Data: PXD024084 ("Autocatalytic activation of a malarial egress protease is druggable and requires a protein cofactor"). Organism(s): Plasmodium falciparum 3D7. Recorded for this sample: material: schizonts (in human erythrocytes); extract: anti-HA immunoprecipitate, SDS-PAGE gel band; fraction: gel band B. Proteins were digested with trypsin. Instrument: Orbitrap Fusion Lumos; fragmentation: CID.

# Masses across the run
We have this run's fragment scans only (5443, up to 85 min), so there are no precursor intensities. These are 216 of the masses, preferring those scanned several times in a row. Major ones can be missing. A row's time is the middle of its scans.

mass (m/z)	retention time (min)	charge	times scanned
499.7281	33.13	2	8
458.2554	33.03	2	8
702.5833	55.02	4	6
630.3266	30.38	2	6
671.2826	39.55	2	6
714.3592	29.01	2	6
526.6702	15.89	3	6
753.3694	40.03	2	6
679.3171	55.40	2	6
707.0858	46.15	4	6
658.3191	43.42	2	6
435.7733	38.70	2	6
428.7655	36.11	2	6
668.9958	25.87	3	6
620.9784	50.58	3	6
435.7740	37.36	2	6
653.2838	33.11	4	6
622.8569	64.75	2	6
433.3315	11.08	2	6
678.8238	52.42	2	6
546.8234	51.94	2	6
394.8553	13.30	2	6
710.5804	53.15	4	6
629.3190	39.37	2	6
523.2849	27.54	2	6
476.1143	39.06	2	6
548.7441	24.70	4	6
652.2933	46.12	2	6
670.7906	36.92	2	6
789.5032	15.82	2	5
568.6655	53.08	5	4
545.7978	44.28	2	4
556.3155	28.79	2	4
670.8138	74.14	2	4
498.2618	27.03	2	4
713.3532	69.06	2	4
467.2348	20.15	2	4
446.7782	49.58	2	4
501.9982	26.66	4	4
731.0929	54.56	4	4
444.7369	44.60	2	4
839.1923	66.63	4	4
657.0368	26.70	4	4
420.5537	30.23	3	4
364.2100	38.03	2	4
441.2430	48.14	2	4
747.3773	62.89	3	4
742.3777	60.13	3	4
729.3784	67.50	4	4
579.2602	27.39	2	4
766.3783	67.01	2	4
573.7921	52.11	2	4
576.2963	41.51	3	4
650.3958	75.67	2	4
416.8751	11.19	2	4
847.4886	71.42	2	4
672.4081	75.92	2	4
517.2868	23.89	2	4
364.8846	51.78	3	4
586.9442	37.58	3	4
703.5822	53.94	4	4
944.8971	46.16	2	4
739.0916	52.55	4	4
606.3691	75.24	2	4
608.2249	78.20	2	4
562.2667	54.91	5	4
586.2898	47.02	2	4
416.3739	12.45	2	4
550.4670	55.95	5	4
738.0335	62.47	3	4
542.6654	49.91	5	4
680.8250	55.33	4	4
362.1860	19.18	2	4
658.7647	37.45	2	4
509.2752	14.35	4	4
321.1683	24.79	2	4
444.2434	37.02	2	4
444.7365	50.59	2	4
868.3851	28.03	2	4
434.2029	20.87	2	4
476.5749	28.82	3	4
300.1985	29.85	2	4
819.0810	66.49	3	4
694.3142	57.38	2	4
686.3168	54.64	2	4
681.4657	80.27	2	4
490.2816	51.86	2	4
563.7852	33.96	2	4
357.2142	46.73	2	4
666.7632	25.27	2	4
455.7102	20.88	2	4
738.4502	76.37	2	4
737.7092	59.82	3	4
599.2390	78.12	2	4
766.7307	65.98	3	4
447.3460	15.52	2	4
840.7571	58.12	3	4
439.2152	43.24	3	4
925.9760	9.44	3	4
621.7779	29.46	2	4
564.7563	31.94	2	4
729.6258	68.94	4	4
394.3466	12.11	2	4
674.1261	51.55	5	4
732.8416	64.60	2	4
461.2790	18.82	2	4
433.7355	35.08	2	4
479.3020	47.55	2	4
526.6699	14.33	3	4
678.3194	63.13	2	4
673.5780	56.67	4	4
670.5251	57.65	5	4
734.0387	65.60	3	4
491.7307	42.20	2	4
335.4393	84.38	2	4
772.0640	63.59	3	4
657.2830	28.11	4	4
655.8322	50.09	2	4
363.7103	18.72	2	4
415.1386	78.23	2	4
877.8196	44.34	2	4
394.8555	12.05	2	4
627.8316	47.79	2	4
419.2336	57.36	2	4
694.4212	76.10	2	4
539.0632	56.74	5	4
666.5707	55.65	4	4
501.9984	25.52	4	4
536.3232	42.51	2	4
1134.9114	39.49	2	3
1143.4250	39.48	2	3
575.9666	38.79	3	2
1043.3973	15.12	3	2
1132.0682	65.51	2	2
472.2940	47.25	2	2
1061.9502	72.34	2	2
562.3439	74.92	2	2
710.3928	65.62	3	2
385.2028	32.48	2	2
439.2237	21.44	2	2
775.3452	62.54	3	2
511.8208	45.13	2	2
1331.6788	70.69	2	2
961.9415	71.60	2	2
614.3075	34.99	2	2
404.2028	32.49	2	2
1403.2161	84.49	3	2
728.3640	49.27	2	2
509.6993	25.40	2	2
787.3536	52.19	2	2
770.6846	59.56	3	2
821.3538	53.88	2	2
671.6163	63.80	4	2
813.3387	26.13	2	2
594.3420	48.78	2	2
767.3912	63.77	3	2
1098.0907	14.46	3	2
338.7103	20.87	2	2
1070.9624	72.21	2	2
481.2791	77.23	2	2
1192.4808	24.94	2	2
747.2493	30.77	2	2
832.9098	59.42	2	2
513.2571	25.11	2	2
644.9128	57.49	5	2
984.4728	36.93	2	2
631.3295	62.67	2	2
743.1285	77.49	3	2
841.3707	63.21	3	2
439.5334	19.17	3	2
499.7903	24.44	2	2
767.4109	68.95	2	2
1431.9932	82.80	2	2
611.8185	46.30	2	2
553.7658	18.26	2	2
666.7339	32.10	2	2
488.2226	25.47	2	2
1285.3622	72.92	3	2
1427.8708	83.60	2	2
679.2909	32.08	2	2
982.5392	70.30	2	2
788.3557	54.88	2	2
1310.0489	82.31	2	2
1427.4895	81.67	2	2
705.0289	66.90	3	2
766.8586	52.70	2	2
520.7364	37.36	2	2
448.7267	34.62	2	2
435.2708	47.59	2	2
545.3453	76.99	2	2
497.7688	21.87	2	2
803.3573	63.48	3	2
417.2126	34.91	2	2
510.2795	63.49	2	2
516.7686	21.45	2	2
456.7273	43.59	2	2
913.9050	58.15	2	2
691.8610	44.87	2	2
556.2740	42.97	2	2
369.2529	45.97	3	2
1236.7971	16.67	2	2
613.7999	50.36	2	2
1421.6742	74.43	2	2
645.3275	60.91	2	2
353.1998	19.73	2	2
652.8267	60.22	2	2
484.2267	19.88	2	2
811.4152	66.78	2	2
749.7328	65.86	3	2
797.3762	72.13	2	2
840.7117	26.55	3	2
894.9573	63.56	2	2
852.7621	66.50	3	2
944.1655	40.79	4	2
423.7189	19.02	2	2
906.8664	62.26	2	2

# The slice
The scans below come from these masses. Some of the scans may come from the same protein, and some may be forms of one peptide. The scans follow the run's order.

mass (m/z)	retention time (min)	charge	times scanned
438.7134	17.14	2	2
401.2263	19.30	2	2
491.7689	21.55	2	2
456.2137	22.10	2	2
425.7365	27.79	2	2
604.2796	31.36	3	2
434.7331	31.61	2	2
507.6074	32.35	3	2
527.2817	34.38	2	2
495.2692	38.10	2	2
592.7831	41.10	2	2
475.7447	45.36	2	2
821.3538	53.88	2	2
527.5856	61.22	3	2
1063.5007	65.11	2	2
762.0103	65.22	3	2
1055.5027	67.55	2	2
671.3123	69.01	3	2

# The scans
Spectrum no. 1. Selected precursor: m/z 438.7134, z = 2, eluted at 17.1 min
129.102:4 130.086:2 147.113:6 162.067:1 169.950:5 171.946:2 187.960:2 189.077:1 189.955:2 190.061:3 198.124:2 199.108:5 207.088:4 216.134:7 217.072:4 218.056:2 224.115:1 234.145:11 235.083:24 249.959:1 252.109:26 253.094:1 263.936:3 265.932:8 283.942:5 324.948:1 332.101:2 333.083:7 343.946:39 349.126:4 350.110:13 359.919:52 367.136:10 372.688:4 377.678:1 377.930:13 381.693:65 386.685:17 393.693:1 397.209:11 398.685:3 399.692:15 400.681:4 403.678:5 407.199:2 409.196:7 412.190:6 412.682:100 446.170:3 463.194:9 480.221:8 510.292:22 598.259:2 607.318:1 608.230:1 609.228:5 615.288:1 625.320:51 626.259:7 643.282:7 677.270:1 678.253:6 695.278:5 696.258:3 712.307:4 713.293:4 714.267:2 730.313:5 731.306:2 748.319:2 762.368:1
Best hit: NHDIYSK
Chance of being right: 99%
Peak annotations:
147.113	y1
234.145	y2
397.209	y3
510.292	y4
625.320	y5
381.693	y6++
252.109	b2
367.136	b3
480.221	b4
643.282	b5
730.313	b6
129.102	y1-H2O
130.086	y1-NH3
216.134	y2-H2O
372.688	y6-H2O++
235.083	b2-NH3
349.126	b3-H2O
350.110	b3-NH3
463.194	b4-NH3
626.259	b5-NH3
712.307	b6-H2O
713.293	b6-NH3
224.115	a2
615.288	a5
253.094	internal HD

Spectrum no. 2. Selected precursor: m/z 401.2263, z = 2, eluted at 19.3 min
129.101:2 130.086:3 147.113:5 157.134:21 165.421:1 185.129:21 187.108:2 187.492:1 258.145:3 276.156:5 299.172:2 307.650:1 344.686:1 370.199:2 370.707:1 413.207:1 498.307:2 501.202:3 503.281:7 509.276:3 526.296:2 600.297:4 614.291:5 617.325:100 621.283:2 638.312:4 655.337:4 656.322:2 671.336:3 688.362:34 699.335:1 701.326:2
Best hit: LANNIEK
Chance of being right: 99%
Peak annotations:
147.113	y1
276.156	y2
503.281	y4
617.325	y5
688.362	y6
344.686	y6++
185.129	b2
299.172	b3
413.207	b4
526.296	b5
655.337	b6
129.101	y1-H2O
130.086	y1-NH3
258.145	y2-H2O
600.297	y5-NH3
671.336	y6-NH3
509.276	b5-NH3
638.312	b6-NH3
157.134	a2

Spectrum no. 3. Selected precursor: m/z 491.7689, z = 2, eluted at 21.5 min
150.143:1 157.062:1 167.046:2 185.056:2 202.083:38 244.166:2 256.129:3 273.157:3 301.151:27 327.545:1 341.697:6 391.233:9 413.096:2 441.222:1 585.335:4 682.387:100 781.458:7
Best hit: SNVPLNNPK
Chance of being right: 99%
Peak annotations:
244.166	y2
585.335	y5
682.387	y6
341.697	y6++
781.458	y7
391.233	y7++
202.083	b2
301.151	b3
185.056	b2-NH3
273.157	a3

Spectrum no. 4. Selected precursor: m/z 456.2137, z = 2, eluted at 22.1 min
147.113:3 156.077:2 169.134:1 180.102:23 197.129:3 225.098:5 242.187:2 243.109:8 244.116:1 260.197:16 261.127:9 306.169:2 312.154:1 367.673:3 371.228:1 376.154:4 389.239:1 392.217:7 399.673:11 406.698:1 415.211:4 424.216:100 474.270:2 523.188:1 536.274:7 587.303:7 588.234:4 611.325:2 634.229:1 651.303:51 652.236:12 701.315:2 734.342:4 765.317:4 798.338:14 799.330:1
Best hit: LM[Oxidation]DM[Oxidation]ELK
Chance of being right: 99%
Peak annotations:
147.113	y1
260.197	y2
389.239	y3
536.274	y4
651.303	y5
798.338	y6
399.673	y6++
261.127	b2
376.154	b3
523.188	b4
652.236	b5
765.317	b6
242.187	y2-H2O
371.228	y3-H2O
587.303	y5-CH4SO
734.342	y6-CH4SO
367.673	y6-CH4SO++
197.129	b2-CH4SO
312.154	b3-CH4SO
588.234	b5-CH4SO
701.315	b6-CH4SO
424.216	precursor-CH4SO++

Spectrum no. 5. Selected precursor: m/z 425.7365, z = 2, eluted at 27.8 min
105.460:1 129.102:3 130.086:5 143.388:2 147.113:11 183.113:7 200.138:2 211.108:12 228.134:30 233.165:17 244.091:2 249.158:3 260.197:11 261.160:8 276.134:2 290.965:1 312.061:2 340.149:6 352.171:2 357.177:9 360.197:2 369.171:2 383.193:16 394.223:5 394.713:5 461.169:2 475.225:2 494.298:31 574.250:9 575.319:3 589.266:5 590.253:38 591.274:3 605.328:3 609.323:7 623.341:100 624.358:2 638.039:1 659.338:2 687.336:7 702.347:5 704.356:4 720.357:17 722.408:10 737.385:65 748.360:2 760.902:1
Best hit: INEAYIK
Chance of being right: 98%
Peak annotations:
147.113	y1
260.197	y2
494.298	y4
623.341	y5
737.385	y6
228.134	b2
357.177	b3
591.274	b5
704.356	b6
129.102	y1-H2O
130.086	y1-NH3
605.328	y5-H2O
720.357	y6-NH3
211.108	b2-NH3
340.149	b3-NH3
574.250	b5-NH3
687.336	b6-NH3
200.138	a2
244.091	internal NE

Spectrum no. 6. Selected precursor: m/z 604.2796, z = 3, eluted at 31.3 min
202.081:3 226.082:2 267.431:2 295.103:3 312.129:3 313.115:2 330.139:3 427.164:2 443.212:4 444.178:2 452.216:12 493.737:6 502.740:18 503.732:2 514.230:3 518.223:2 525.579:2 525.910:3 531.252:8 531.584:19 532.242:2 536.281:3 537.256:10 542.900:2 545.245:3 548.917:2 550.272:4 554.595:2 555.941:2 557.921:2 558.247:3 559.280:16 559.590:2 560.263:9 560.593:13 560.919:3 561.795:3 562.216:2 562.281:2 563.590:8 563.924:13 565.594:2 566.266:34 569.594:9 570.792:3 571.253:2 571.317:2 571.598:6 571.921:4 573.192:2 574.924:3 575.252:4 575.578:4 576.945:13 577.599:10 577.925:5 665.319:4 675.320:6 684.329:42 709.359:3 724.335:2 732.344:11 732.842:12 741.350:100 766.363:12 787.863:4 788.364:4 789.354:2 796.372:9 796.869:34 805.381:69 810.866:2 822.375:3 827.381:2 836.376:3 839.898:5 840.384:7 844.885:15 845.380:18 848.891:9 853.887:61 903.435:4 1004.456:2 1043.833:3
Best hit: NSQNYSLTHTEEM[Oxidation]IK
Chance of being right: 99%
Peak annotations:
536.281	y4
665.319	y5
766.363	y6
903.435	y7
452.216	y7++
1004.456	y8
502.740	y8++
559.280	y9++
684.329	y11++
741.350	y12++
805.381	y13++
537.256	y13+++
848.891	y14++
566.266	y14+++
202.081	b2
330.139	b3
444.178	b4
443.212	y7-H2O++
493.737	y8-H2O++
550.272	y9-H2O++
675.320	y11-H2O++
732.344	y12-H2O++
732.842	y12-NH3++
796.372	y13-H2O++
796.869	y13-NH3++
839.898	y14-H2O++
840.384	y14-NH3++
312.129	b3-H2O
313.115	b3-NH3
427.164	b4-NH3
789.354	b7-H2O
514.230	b9-H2O++

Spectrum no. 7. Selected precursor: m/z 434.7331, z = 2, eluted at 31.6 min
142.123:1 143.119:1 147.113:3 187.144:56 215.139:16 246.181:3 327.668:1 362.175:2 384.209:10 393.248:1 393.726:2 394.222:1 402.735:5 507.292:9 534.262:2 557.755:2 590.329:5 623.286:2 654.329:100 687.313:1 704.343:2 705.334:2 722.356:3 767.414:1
Best hit: TIM[Oxidation]NFVK
Chance of being right: 99%
Peak annotations:
147.113	y1
246.181	y2
393.248	y3
507.292	y4
654.329	y5
327.668	y5++
767.414	y6
384.209	y6++
215.139	b2
362.175	b3
623.286	b5
722.356	b6
590.329	y5-CH4SO
704.343	b6-H2O
705.334	b6-NH3
187.144	a2
402.735	precursor-CH4SO++

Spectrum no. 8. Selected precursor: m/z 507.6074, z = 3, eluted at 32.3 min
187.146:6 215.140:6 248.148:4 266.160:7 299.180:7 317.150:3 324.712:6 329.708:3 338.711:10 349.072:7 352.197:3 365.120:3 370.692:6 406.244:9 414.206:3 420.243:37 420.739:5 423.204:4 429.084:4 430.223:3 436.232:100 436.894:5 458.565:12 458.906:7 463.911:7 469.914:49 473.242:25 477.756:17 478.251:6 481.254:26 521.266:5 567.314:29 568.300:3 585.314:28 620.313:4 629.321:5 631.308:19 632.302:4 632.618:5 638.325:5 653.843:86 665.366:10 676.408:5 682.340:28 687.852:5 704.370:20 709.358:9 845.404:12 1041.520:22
Best hit: LTHKPVYDFSSVK
Chance of being right: 99%
Peak annotations:
420.243	y4
567.314	y5
682.340	y6
845.404	y7
423.204	y7++
1041.520	y9
521.266	y9++
585.314	y10++
653.843	y11++
436.232	y11+++
704.370	y12++
469.914	y12+++
215.140	b2
352.197	b3
676.408	b6
338.711	b6++
477.756	b8++
638.325	b11++
687.852	b12++
414.206	y7-H2O++
329.708	b6-H2O++
629.321	b11-H2O++
187.146	a2
266.160	internal HK

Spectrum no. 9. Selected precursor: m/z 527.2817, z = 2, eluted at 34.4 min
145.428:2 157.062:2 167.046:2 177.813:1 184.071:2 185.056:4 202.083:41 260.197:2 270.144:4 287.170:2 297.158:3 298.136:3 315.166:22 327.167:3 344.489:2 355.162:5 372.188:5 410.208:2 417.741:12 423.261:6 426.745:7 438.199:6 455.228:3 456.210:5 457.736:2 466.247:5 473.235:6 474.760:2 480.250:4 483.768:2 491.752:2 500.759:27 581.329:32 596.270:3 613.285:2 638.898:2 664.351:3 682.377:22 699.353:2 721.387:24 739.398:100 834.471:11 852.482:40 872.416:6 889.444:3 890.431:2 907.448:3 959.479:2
Best hit: SNLGTGTYLK
Chance of being right: 99%
Peak annotations:
260.197	y2
423.261	y3
581.329	y5
682.377	y6
739.398	y7
852.482	y8
426.745	y8++
483.768	y9++
202.083	b2
315.166	b3
372.188	b4
473.235	b5
907.448	b9
721.387	y7-H2O
834.471	y8-H2O
417.741	y8-H2O++
474.760	y9-H2O++
184.071	b2-H2O
185.056	b2-NH3
297.158	b3-H2O
298.136	b3-NH3
355.162	b4-NH3
455.228	b5-H2O
456.210	b5-NH3
889.444	b9-H2O
890.431	b9-NH3
287.170	a3

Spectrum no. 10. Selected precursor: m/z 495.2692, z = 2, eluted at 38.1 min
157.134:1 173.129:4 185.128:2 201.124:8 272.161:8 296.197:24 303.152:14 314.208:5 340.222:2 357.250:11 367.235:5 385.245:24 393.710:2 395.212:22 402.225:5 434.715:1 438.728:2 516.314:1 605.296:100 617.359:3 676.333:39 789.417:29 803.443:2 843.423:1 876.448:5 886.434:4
Best hit: LSLAPDM[Oxidation]VK
Chance of being right: 98%
Peak annotations:
605.296	y5
303.152	y5++
676.333	y6
789.417	y7
395.212	y7++
876.448	y8
438.728	y8++
201.124	b2
314.208	b3
385.245	b4
843.423	b8
296.197	b3-H2O
367.235	b4-H2O
173.129	a2
357.250	a4
157.134	internal LA-CO
185.128	internal LA
272.161	internal SLA

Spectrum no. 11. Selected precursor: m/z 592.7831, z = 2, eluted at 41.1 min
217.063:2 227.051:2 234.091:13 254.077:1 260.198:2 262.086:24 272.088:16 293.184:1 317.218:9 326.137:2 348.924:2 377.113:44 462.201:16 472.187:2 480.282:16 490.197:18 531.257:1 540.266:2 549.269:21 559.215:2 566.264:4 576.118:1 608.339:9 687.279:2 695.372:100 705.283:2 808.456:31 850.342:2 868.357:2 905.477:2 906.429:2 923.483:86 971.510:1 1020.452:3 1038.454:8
Best hit: SC[Propionamide]DISQYGIK
Chance of being right: 90%
Peak annotations:
260.198	y2
317.218	y3
480.282	y4
608.339	y5
695.372	y6
808.456	y7
923.483	y8
549.269	y9++
262.086	b2
377.113	b3
490.197	b4
705.283	b6
868.357	b7
1038.454	b9
905.477	y8-H2O
540.266	y9-H2O++
472.187	b4-H2O
559.215	b5-H2O
687.279	b6-H2O
850.342	b7-H2O
1020.452	b9-H2O
234.091	a2
462.201	a4

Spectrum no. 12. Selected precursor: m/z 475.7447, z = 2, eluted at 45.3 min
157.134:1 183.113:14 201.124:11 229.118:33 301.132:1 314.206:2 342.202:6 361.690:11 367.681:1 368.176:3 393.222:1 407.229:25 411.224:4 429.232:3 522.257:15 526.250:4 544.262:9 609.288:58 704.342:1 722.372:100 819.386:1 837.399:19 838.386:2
Best hit: LDISDPYK
Chance of being right: 99%
Peak annotations:
407.229	y3
522.257	y4
609.288	y5
722.372	y6
361.690	y6++
837.399	y7
229.118	b2
342.202	b3
429.232	b4
544.262	b5
819.386	y7-H2O
411.224	b4-H2O
526.250	b5-H2O
201.124	a2
314.206	a3

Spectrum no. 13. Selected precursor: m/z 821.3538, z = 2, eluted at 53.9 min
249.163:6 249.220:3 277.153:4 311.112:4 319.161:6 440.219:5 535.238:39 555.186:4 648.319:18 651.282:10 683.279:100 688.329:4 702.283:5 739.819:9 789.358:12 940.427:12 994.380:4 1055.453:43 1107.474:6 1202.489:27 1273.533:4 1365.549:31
Best hit: YLYM[Oxidation]DEYLSEGDK
Chance of being right: 99%
Peak annotations:
319.161	y3
535.238	y5
648.319	y6
940.427	y8
1055.453	y9
1202.489	y10
1365.549	y11
683.279	y11++
739.819	y12++
277.153	b2
440.219	b3
702.283	b5
994.380	b7
1107.474	b8
651.282	y11-CH4SO++
249.163	a2
789.358	precursor-CH4SO++

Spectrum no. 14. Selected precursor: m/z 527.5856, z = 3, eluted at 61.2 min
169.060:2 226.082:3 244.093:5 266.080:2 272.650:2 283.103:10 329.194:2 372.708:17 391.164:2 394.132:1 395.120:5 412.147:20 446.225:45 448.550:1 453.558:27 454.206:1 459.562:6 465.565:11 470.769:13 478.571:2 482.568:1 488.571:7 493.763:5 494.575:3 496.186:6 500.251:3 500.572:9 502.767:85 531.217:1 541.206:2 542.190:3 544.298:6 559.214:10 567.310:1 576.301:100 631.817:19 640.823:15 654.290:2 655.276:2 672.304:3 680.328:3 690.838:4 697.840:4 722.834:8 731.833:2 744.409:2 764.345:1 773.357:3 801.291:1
Best hit: EGNEFLM[Oxidation]SILHM[Oxidation]K
Chance of being right: 98%
Peak annotations:
272.650	y4++
329.194	y5++
744.409	y6
372.708	y6++
446.225	y7++
502.767	y8++
576.301	y9++
640.823	y10++
697.840	y11++
465.565	y11+++
470.769	y8-CH4SO++
493.763	y8-H2O++
631.817	y10-H2O++
169.060	b2-H2O
283.103	b3-H2O
412.147	b4-H2O
559.214	b5-H2O
672.304	b6-H2O
226.082	internal NE-H2O
244.093	internal NE
391.164	internal NEF

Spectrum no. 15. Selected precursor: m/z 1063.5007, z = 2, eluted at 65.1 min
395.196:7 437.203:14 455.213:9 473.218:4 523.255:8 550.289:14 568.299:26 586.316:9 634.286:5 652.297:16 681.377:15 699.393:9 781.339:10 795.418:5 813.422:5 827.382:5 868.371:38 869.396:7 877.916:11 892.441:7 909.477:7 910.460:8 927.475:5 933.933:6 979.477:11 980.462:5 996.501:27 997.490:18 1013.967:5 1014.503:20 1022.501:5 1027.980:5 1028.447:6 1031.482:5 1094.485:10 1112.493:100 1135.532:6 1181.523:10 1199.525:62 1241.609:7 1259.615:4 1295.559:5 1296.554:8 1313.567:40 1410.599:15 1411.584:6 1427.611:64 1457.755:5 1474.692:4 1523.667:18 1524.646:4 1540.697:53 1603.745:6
Best hit: ELETILNNSPFSEEQTM[Oxidation]K
Chance of being right: 99%
Peak annotations:
395.196	y3
523.255	y4
652.297	y5
781.339	y6
868.371	y7
1112.493	y9
1199.525	y10
1313.567	y11
1427.611	y12
1540.697	y13
827.382	y14++
877.916	y15++
473.218	b4
699.393	b6
927.475	b8
1014.503	b9
1474.692	b13
1603.745	b14
634.286	y5-H2O
1094.485	y9-H2O
1135.532	y10-CH4SO
1181.523	y10-H2O
1295.559	y11-H2O
1296.554	y11-NH3
1410.599	y12-NH3
1523.667	y13-NH3
869.396	y15-NH3++
933.933	y16-NH3++
455.213	b4-H2O
568.299	b5-H2O
681.377	b6-H2O
795.418	b7-H2O
909.477	b8-H2O
910.460	b8-NH3
996.501	b9-H2O
997.490	b9-NH3
1241.609	b11-NH3

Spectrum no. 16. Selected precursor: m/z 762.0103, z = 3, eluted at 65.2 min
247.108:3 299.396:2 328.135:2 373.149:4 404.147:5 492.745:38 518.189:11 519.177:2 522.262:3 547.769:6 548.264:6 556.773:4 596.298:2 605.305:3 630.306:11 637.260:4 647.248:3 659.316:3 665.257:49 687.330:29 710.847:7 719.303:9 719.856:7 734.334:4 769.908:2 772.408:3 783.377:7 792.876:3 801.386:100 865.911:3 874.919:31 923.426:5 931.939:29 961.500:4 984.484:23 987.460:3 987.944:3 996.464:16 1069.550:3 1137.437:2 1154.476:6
Best hit: EYENFVENFQPDLHDIM[Oxidation]K
Chance of being right: 99%
Peak annotations:
522.262	y4
659.316	y5
772.408	y6
984.484	y8
492.745	y8++
556.773	y9++
630.306	y10++
687.330	y11++
801.386	y13++
874.919	y14++
931.939	y15++
996.464	y16++
547.769	y9-H2O++
548.264	y9-NH3++
792.876	y13-NH3++
865.911	y14-H2O++
923.426	y15-NH3++
987.460	y16-H2O++
987.944	y16-NH3++
404.147	b3-H2O
518.189	b4-H2O
519.177	b4-NH3
665.257	b5-H2O
1154.476	b9-H2O

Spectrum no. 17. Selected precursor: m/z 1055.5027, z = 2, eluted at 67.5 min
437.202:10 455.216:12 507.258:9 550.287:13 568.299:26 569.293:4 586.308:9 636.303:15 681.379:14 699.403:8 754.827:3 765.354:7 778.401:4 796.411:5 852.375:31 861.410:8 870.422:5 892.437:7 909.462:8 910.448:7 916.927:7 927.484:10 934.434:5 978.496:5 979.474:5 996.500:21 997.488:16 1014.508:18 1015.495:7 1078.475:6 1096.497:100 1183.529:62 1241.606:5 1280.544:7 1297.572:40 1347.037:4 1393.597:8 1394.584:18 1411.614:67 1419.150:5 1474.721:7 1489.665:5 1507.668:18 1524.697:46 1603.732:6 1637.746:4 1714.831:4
Against scan 15, this peptide measures about 16.00 Da lighter. Shared peaks include scan 15's b8, b9 and b14. Shifted by that mass: that scan's y4 to 507.258, y5 to 636.303, y7 to 852.375, y9 to 1096.497, y10 to 1183.529.
Best hit: ELETILNNSPFSEEQTMK
Chance of being right: 99%
Peak annotations:
507.258	y4
636.303	y5
852.375	y7
1096.497	y9
1183.529	y10
1297.572	y11
1411.614	y12
1524.697	y13
934.434	y16++
586.308	b5
927.484	b8
1014.508	b9
1603.732	b14
1280.544	y11-NH3
1393.597	y12-H2O
1394.584	y12-NH3
1507.668	y13-NH3
861.410	y15-NH3++
455.216	b4-H2O
568.299	b5-H2O
681.379	b6-H2O
796.411	b7-NH3
909.462	b8-H2O
910.448	b8-NH3
996.500	b9-H2O
997.488	b9-NH3
1241.606	b11-NH3

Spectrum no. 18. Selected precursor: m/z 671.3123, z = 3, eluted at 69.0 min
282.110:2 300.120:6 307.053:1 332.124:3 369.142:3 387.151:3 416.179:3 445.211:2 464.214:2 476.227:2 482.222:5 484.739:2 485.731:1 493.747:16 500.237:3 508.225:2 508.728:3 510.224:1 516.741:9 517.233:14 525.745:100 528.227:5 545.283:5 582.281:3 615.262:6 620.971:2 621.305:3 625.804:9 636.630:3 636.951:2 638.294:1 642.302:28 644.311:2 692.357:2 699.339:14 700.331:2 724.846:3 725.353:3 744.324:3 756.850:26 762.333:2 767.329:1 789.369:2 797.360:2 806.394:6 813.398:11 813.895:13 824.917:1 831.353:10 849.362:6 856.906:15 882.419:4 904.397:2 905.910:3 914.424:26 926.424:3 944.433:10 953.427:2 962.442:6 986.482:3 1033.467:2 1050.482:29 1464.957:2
Best hit: SPDSLDFSIPM[Oxidation]NFFNHK
Chance of being right: 99%
Peak annotations:
545.283	y4
692.357	y5
806.394	y6
953.427	y7
1050.482	y8
525.745	y8++
582.281	y9++
625.804	y10++
699.339	y11++
756.850	y12++
813.398	y13++
856.906	y14++
914.424	y15++
642.302	y16+++
300.120	b3
387.151	b4
500.237	b5
615.262	b6
762.333	b7
849.362	b8
962.442	b9
789.369	y6-NH3
986.482	y8-CH4SO
1033.467	y8-NH3
493.747	y8-CH4SO++
517.233	y8-NH3++
724.846	y12-CH4SO++
882.419	y15-CH4SO++
905.910	y15-NH3++
282.110	b3-H2O
369.142	b4-H2O
482.222	b5-H2O
744.324	b7-H2O
831.353	b8-H2O
944.433	b9-H2O
445.211	internal SIPM[Oxidation]
528.227	internal PDSLD
725.353	y12-CH4SO++ iso1
813.895	y13++ iso1

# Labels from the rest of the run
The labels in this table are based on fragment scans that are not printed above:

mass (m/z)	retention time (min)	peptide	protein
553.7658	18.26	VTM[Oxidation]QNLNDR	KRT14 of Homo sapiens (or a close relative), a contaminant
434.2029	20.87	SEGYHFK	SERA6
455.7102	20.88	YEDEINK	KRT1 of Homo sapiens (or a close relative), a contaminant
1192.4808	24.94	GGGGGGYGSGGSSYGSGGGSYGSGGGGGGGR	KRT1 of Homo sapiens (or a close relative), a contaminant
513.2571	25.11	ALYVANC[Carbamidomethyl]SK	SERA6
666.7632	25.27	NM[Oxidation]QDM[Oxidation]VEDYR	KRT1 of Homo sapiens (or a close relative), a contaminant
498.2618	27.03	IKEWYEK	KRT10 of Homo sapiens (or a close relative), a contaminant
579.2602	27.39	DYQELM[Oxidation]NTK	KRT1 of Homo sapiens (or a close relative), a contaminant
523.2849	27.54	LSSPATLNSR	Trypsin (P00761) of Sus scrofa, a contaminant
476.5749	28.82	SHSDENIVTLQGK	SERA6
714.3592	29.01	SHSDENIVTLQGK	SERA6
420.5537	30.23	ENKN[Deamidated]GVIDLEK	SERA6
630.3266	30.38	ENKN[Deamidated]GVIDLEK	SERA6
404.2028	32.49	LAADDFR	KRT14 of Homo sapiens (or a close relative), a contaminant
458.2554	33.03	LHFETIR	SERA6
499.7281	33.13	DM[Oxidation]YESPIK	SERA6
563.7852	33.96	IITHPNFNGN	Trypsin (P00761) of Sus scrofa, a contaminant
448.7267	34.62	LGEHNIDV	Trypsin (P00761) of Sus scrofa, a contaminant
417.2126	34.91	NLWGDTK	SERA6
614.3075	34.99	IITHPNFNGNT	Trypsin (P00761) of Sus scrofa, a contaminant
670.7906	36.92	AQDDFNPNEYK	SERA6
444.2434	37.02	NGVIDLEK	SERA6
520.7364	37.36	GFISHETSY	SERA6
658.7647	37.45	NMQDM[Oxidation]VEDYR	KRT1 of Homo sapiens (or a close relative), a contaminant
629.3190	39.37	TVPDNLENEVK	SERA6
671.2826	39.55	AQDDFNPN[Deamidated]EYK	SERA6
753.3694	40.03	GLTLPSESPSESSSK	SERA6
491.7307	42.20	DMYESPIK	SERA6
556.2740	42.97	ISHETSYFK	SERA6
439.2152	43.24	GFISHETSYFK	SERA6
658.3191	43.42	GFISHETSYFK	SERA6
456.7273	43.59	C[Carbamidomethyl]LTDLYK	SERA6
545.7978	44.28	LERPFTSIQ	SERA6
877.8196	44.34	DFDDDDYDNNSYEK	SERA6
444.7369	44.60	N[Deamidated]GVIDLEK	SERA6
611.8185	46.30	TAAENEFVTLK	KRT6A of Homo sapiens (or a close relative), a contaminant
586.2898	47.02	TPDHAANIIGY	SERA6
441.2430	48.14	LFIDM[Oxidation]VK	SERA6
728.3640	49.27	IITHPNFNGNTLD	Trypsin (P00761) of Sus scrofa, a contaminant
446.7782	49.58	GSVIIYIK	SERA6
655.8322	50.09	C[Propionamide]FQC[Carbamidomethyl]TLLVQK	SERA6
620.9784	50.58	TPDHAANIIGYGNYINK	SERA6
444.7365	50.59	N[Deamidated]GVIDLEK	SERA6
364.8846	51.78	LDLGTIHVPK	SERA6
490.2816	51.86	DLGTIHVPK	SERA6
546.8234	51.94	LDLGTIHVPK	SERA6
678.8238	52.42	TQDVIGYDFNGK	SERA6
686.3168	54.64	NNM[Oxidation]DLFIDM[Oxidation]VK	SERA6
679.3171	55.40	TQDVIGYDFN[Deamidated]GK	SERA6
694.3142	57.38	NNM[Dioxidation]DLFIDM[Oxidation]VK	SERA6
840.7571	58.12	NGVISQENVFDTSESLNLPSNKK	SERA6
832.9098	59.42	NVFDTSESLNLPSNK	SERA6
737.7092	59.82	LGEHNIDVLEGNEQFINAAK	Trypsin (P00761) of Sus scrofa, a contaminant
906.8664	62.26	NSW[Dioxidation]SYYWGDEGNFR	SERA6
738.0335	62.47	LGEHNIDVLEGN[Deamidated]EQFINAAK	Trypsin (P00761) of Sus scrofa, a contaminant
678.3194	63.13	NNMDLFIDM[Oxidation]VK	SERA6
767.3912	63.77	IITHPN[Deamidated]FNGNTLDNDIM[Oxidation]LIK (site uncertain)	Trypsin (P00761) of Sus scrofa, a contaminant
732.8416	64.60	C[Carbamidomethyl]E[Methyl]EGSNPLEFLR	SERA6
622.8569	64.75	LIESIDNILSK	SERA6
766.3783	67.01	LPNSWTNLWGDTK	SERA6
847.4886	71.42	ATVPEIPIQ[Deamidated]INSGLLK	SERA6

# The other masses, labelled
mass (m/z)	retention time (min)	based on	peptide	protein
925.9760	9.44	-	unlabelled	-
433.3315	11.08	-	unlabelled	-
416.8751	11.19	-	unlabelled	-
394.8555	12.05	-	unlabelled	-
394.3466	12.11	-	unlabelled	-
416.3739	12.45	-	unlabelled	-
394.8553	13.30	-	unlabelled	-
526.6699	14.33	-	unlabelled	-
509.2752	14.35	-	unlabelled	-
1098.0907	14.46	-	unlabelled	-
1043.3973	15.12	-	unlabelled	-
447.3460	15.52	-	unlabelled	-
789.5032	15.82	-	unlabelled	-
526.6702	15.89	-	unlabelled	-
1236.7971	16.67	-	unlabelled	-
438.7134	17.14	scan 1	NHDIYSK	RhopH2
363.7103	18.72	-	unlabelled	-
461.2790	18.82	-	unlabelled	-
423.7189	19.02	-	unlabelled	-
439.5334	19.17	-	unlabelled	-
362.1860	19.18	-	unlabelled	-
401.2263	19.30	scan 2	LANNIEK	RhopH2
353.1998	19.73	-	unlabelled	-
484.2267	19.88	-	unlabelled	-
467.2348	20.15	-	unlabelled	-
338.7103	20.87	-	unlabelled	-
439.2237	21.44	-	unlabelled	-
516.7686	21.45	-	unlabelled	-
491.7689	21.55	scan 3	SNVPLNNPK	RhopH2
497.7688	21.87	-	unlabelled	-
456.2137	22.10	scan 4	LM[Oxidation]DM[Oxidation]ELK	RhopH2
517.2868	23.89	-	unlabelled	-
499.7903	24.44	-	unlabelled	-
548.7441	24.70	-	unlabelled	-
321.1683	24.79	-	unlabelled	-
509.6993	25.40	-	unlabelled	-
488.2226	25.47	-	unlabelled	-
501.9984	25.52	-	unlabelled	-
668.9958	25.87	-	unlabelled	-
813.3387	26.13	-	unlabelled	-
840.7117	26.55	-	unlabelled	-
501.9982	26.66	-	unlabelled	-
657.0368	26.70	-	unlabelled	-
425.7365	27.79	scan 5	INEAYIK	RhopH2
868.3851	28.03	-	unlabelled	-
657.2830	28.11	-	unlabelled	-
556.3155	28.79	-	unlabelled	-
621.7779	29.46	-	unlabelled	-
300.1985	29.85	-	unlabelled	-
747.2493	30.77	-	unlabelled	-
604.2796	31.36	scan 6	NSQNYSLTHTEEM[Oxidation]IK	RhopH2
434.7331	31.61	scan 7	TIM[Oxidation]NFVK	RhopH2
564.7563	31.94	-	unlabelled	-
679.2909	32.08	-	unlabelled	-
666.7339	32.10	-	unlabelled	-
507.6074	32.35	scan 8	LTHKPVYDFSSVK	RhopH2
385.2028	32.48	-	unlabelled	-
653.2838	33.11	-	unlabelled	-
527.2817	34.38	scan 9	SNLGTGTYLK	RhopH2
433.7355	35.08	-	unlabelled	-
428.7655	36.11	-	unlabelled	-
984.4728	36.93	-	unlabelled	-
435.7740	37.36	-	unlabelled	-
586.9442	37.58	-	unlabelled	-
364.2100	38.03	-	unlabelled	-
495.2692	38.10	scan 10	LSLAPDM[Oxidation]VK	RhopH2
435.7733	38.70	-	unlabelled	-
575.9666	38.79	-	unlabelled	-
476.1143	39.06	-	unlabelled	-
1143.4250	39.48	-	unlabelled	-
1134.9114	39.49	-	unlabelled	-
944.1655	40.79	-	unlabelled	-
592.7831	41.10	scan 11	SC[Propionamide]DISQYGIK	RhopH2
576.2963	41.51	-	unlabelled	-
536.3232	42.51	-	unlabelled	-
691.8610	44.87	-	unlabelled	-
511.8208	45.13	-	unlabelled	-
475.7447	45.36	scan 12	LDISDPYK	RhopH2
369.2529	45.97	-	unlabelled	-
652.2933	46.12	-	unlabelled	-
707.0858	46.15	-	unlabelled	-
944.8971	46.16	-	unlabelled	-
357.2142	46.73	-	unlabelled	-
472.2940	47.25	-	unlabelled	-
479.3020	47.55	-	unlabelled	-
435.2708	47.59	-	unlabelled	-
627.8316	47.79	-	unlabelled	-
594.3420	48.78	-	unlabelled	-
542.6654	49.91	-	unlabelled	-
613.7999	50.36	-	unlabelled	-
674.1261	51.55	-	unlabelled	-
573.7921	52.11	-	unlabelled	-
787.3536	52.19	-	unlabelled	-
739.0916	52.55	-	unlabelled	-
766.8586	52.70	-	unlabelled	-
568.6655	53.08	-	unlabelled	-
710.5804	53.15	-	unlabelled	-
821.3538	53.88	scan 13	YLYM[Oxidation]DEYLSEGDK	RhopH2
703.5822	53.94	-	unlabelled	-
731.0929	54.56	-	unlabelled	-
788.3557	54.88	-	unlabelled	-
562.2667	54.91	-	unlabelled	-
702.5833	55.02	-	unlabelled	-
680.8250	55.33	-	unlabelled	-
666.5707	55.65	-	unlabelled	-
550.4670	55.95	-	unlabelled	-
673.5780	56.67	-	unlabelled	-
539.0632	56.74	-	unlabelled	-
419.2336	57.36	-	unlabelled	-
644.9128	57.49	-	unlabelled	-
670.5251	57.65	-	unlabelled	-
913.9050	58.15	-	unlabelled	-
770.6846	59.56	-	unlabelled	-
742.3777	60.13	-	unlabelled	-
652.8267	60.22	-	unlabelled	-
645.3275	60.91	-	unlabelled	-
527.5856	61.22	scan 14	EGNEFLM[Oxidation]SILHM[Oxidation]K	RhopH2
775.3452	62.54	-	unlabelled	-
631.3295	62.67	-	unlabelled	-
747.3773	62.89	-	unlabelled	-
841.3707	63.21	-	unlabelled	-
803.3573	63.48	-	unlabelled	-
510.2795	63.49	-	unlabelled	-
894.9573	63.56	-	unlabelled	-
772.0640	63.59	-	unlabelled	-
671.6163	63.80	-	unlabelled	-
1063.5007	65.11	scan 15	ELETILNNSPFSEEQTM[Oxidation]K	RhopH2
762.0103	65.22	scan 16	EYENFVENFQPDLHDIM[Oxidation]K	RhopH2
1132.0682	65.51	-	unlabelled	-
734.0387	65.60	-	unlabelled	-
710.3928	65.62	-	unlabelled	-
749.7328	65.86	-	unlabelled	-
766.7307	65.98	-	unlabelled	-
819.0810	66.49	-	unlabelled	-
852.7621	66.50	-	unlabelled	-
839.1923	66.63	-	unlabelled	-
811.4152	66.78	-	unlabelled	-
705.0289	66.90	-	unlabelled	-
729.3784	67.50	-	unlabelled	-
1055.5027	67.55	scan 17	ELETILNNSPFSEEQTMK	RhopH2
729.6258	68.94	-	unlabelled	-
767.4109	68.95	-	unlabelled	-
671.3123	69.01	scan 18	SPDSLDFSIPM[Oxidation]NFFNHK	RhopH2
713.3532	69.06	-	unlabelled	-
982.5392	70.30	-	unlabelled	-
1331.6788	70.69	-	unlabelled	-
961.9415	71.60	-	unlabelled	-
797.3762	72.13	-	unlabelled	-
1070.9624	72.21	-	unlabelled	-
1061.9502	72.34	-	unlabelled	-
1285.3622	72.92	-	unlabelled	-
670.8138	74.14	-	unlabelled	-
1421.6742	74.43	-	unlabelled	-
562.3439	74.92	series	probably a PEG-type polymer or detergent, in a series with steps of C2H4O	-
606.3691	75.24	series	probably a PEG-type polymer or detergent, in a series with steps of C2H4O	-
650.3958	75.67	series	probably a PEG-type polymer or detergent, in a series with steps of C2H4O	-
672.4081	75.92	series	probably a PEG-type polymer or detergent, in a series with steps of C2H4O	-
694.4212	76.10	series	probably a PEG-type polymer or detergent, in a series with steps of C2H4O	-
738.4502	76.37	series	probably a PEG-type polymer or detergent, in a series with steps of C2H4O	-
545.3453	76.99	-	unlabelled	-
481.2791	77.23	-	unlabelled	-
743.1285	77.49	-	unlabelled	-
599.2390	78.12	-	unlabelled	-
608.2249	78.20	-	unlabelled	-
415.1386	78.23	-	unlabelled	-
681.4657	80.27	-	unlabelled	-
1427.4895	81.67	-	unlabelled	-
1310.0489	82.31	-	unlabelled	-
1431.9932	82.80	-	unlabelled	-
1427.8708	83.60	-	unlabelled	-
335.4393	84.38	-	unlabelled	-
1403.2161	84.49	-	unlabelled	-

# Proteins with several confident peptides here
- Scans 1, 2, 3, 4, 5, 6, 7, 8, 9, 10, 11, 12, 13, 14, 15, 16, 17 and 18: 17 peptides of High molecular weight rhoptry protein 2 (RhopH2, C0H571). These scans cover residues 52-64, 90-102, 149-155, 279-285, 502-519, 615-631, 729-735, 803-817, 863-879, 935-943, 1010-1027, 1052-1061, 1180-1188, 1260-1266, 1310-1322 and 1355-1362 of its 1378 residues.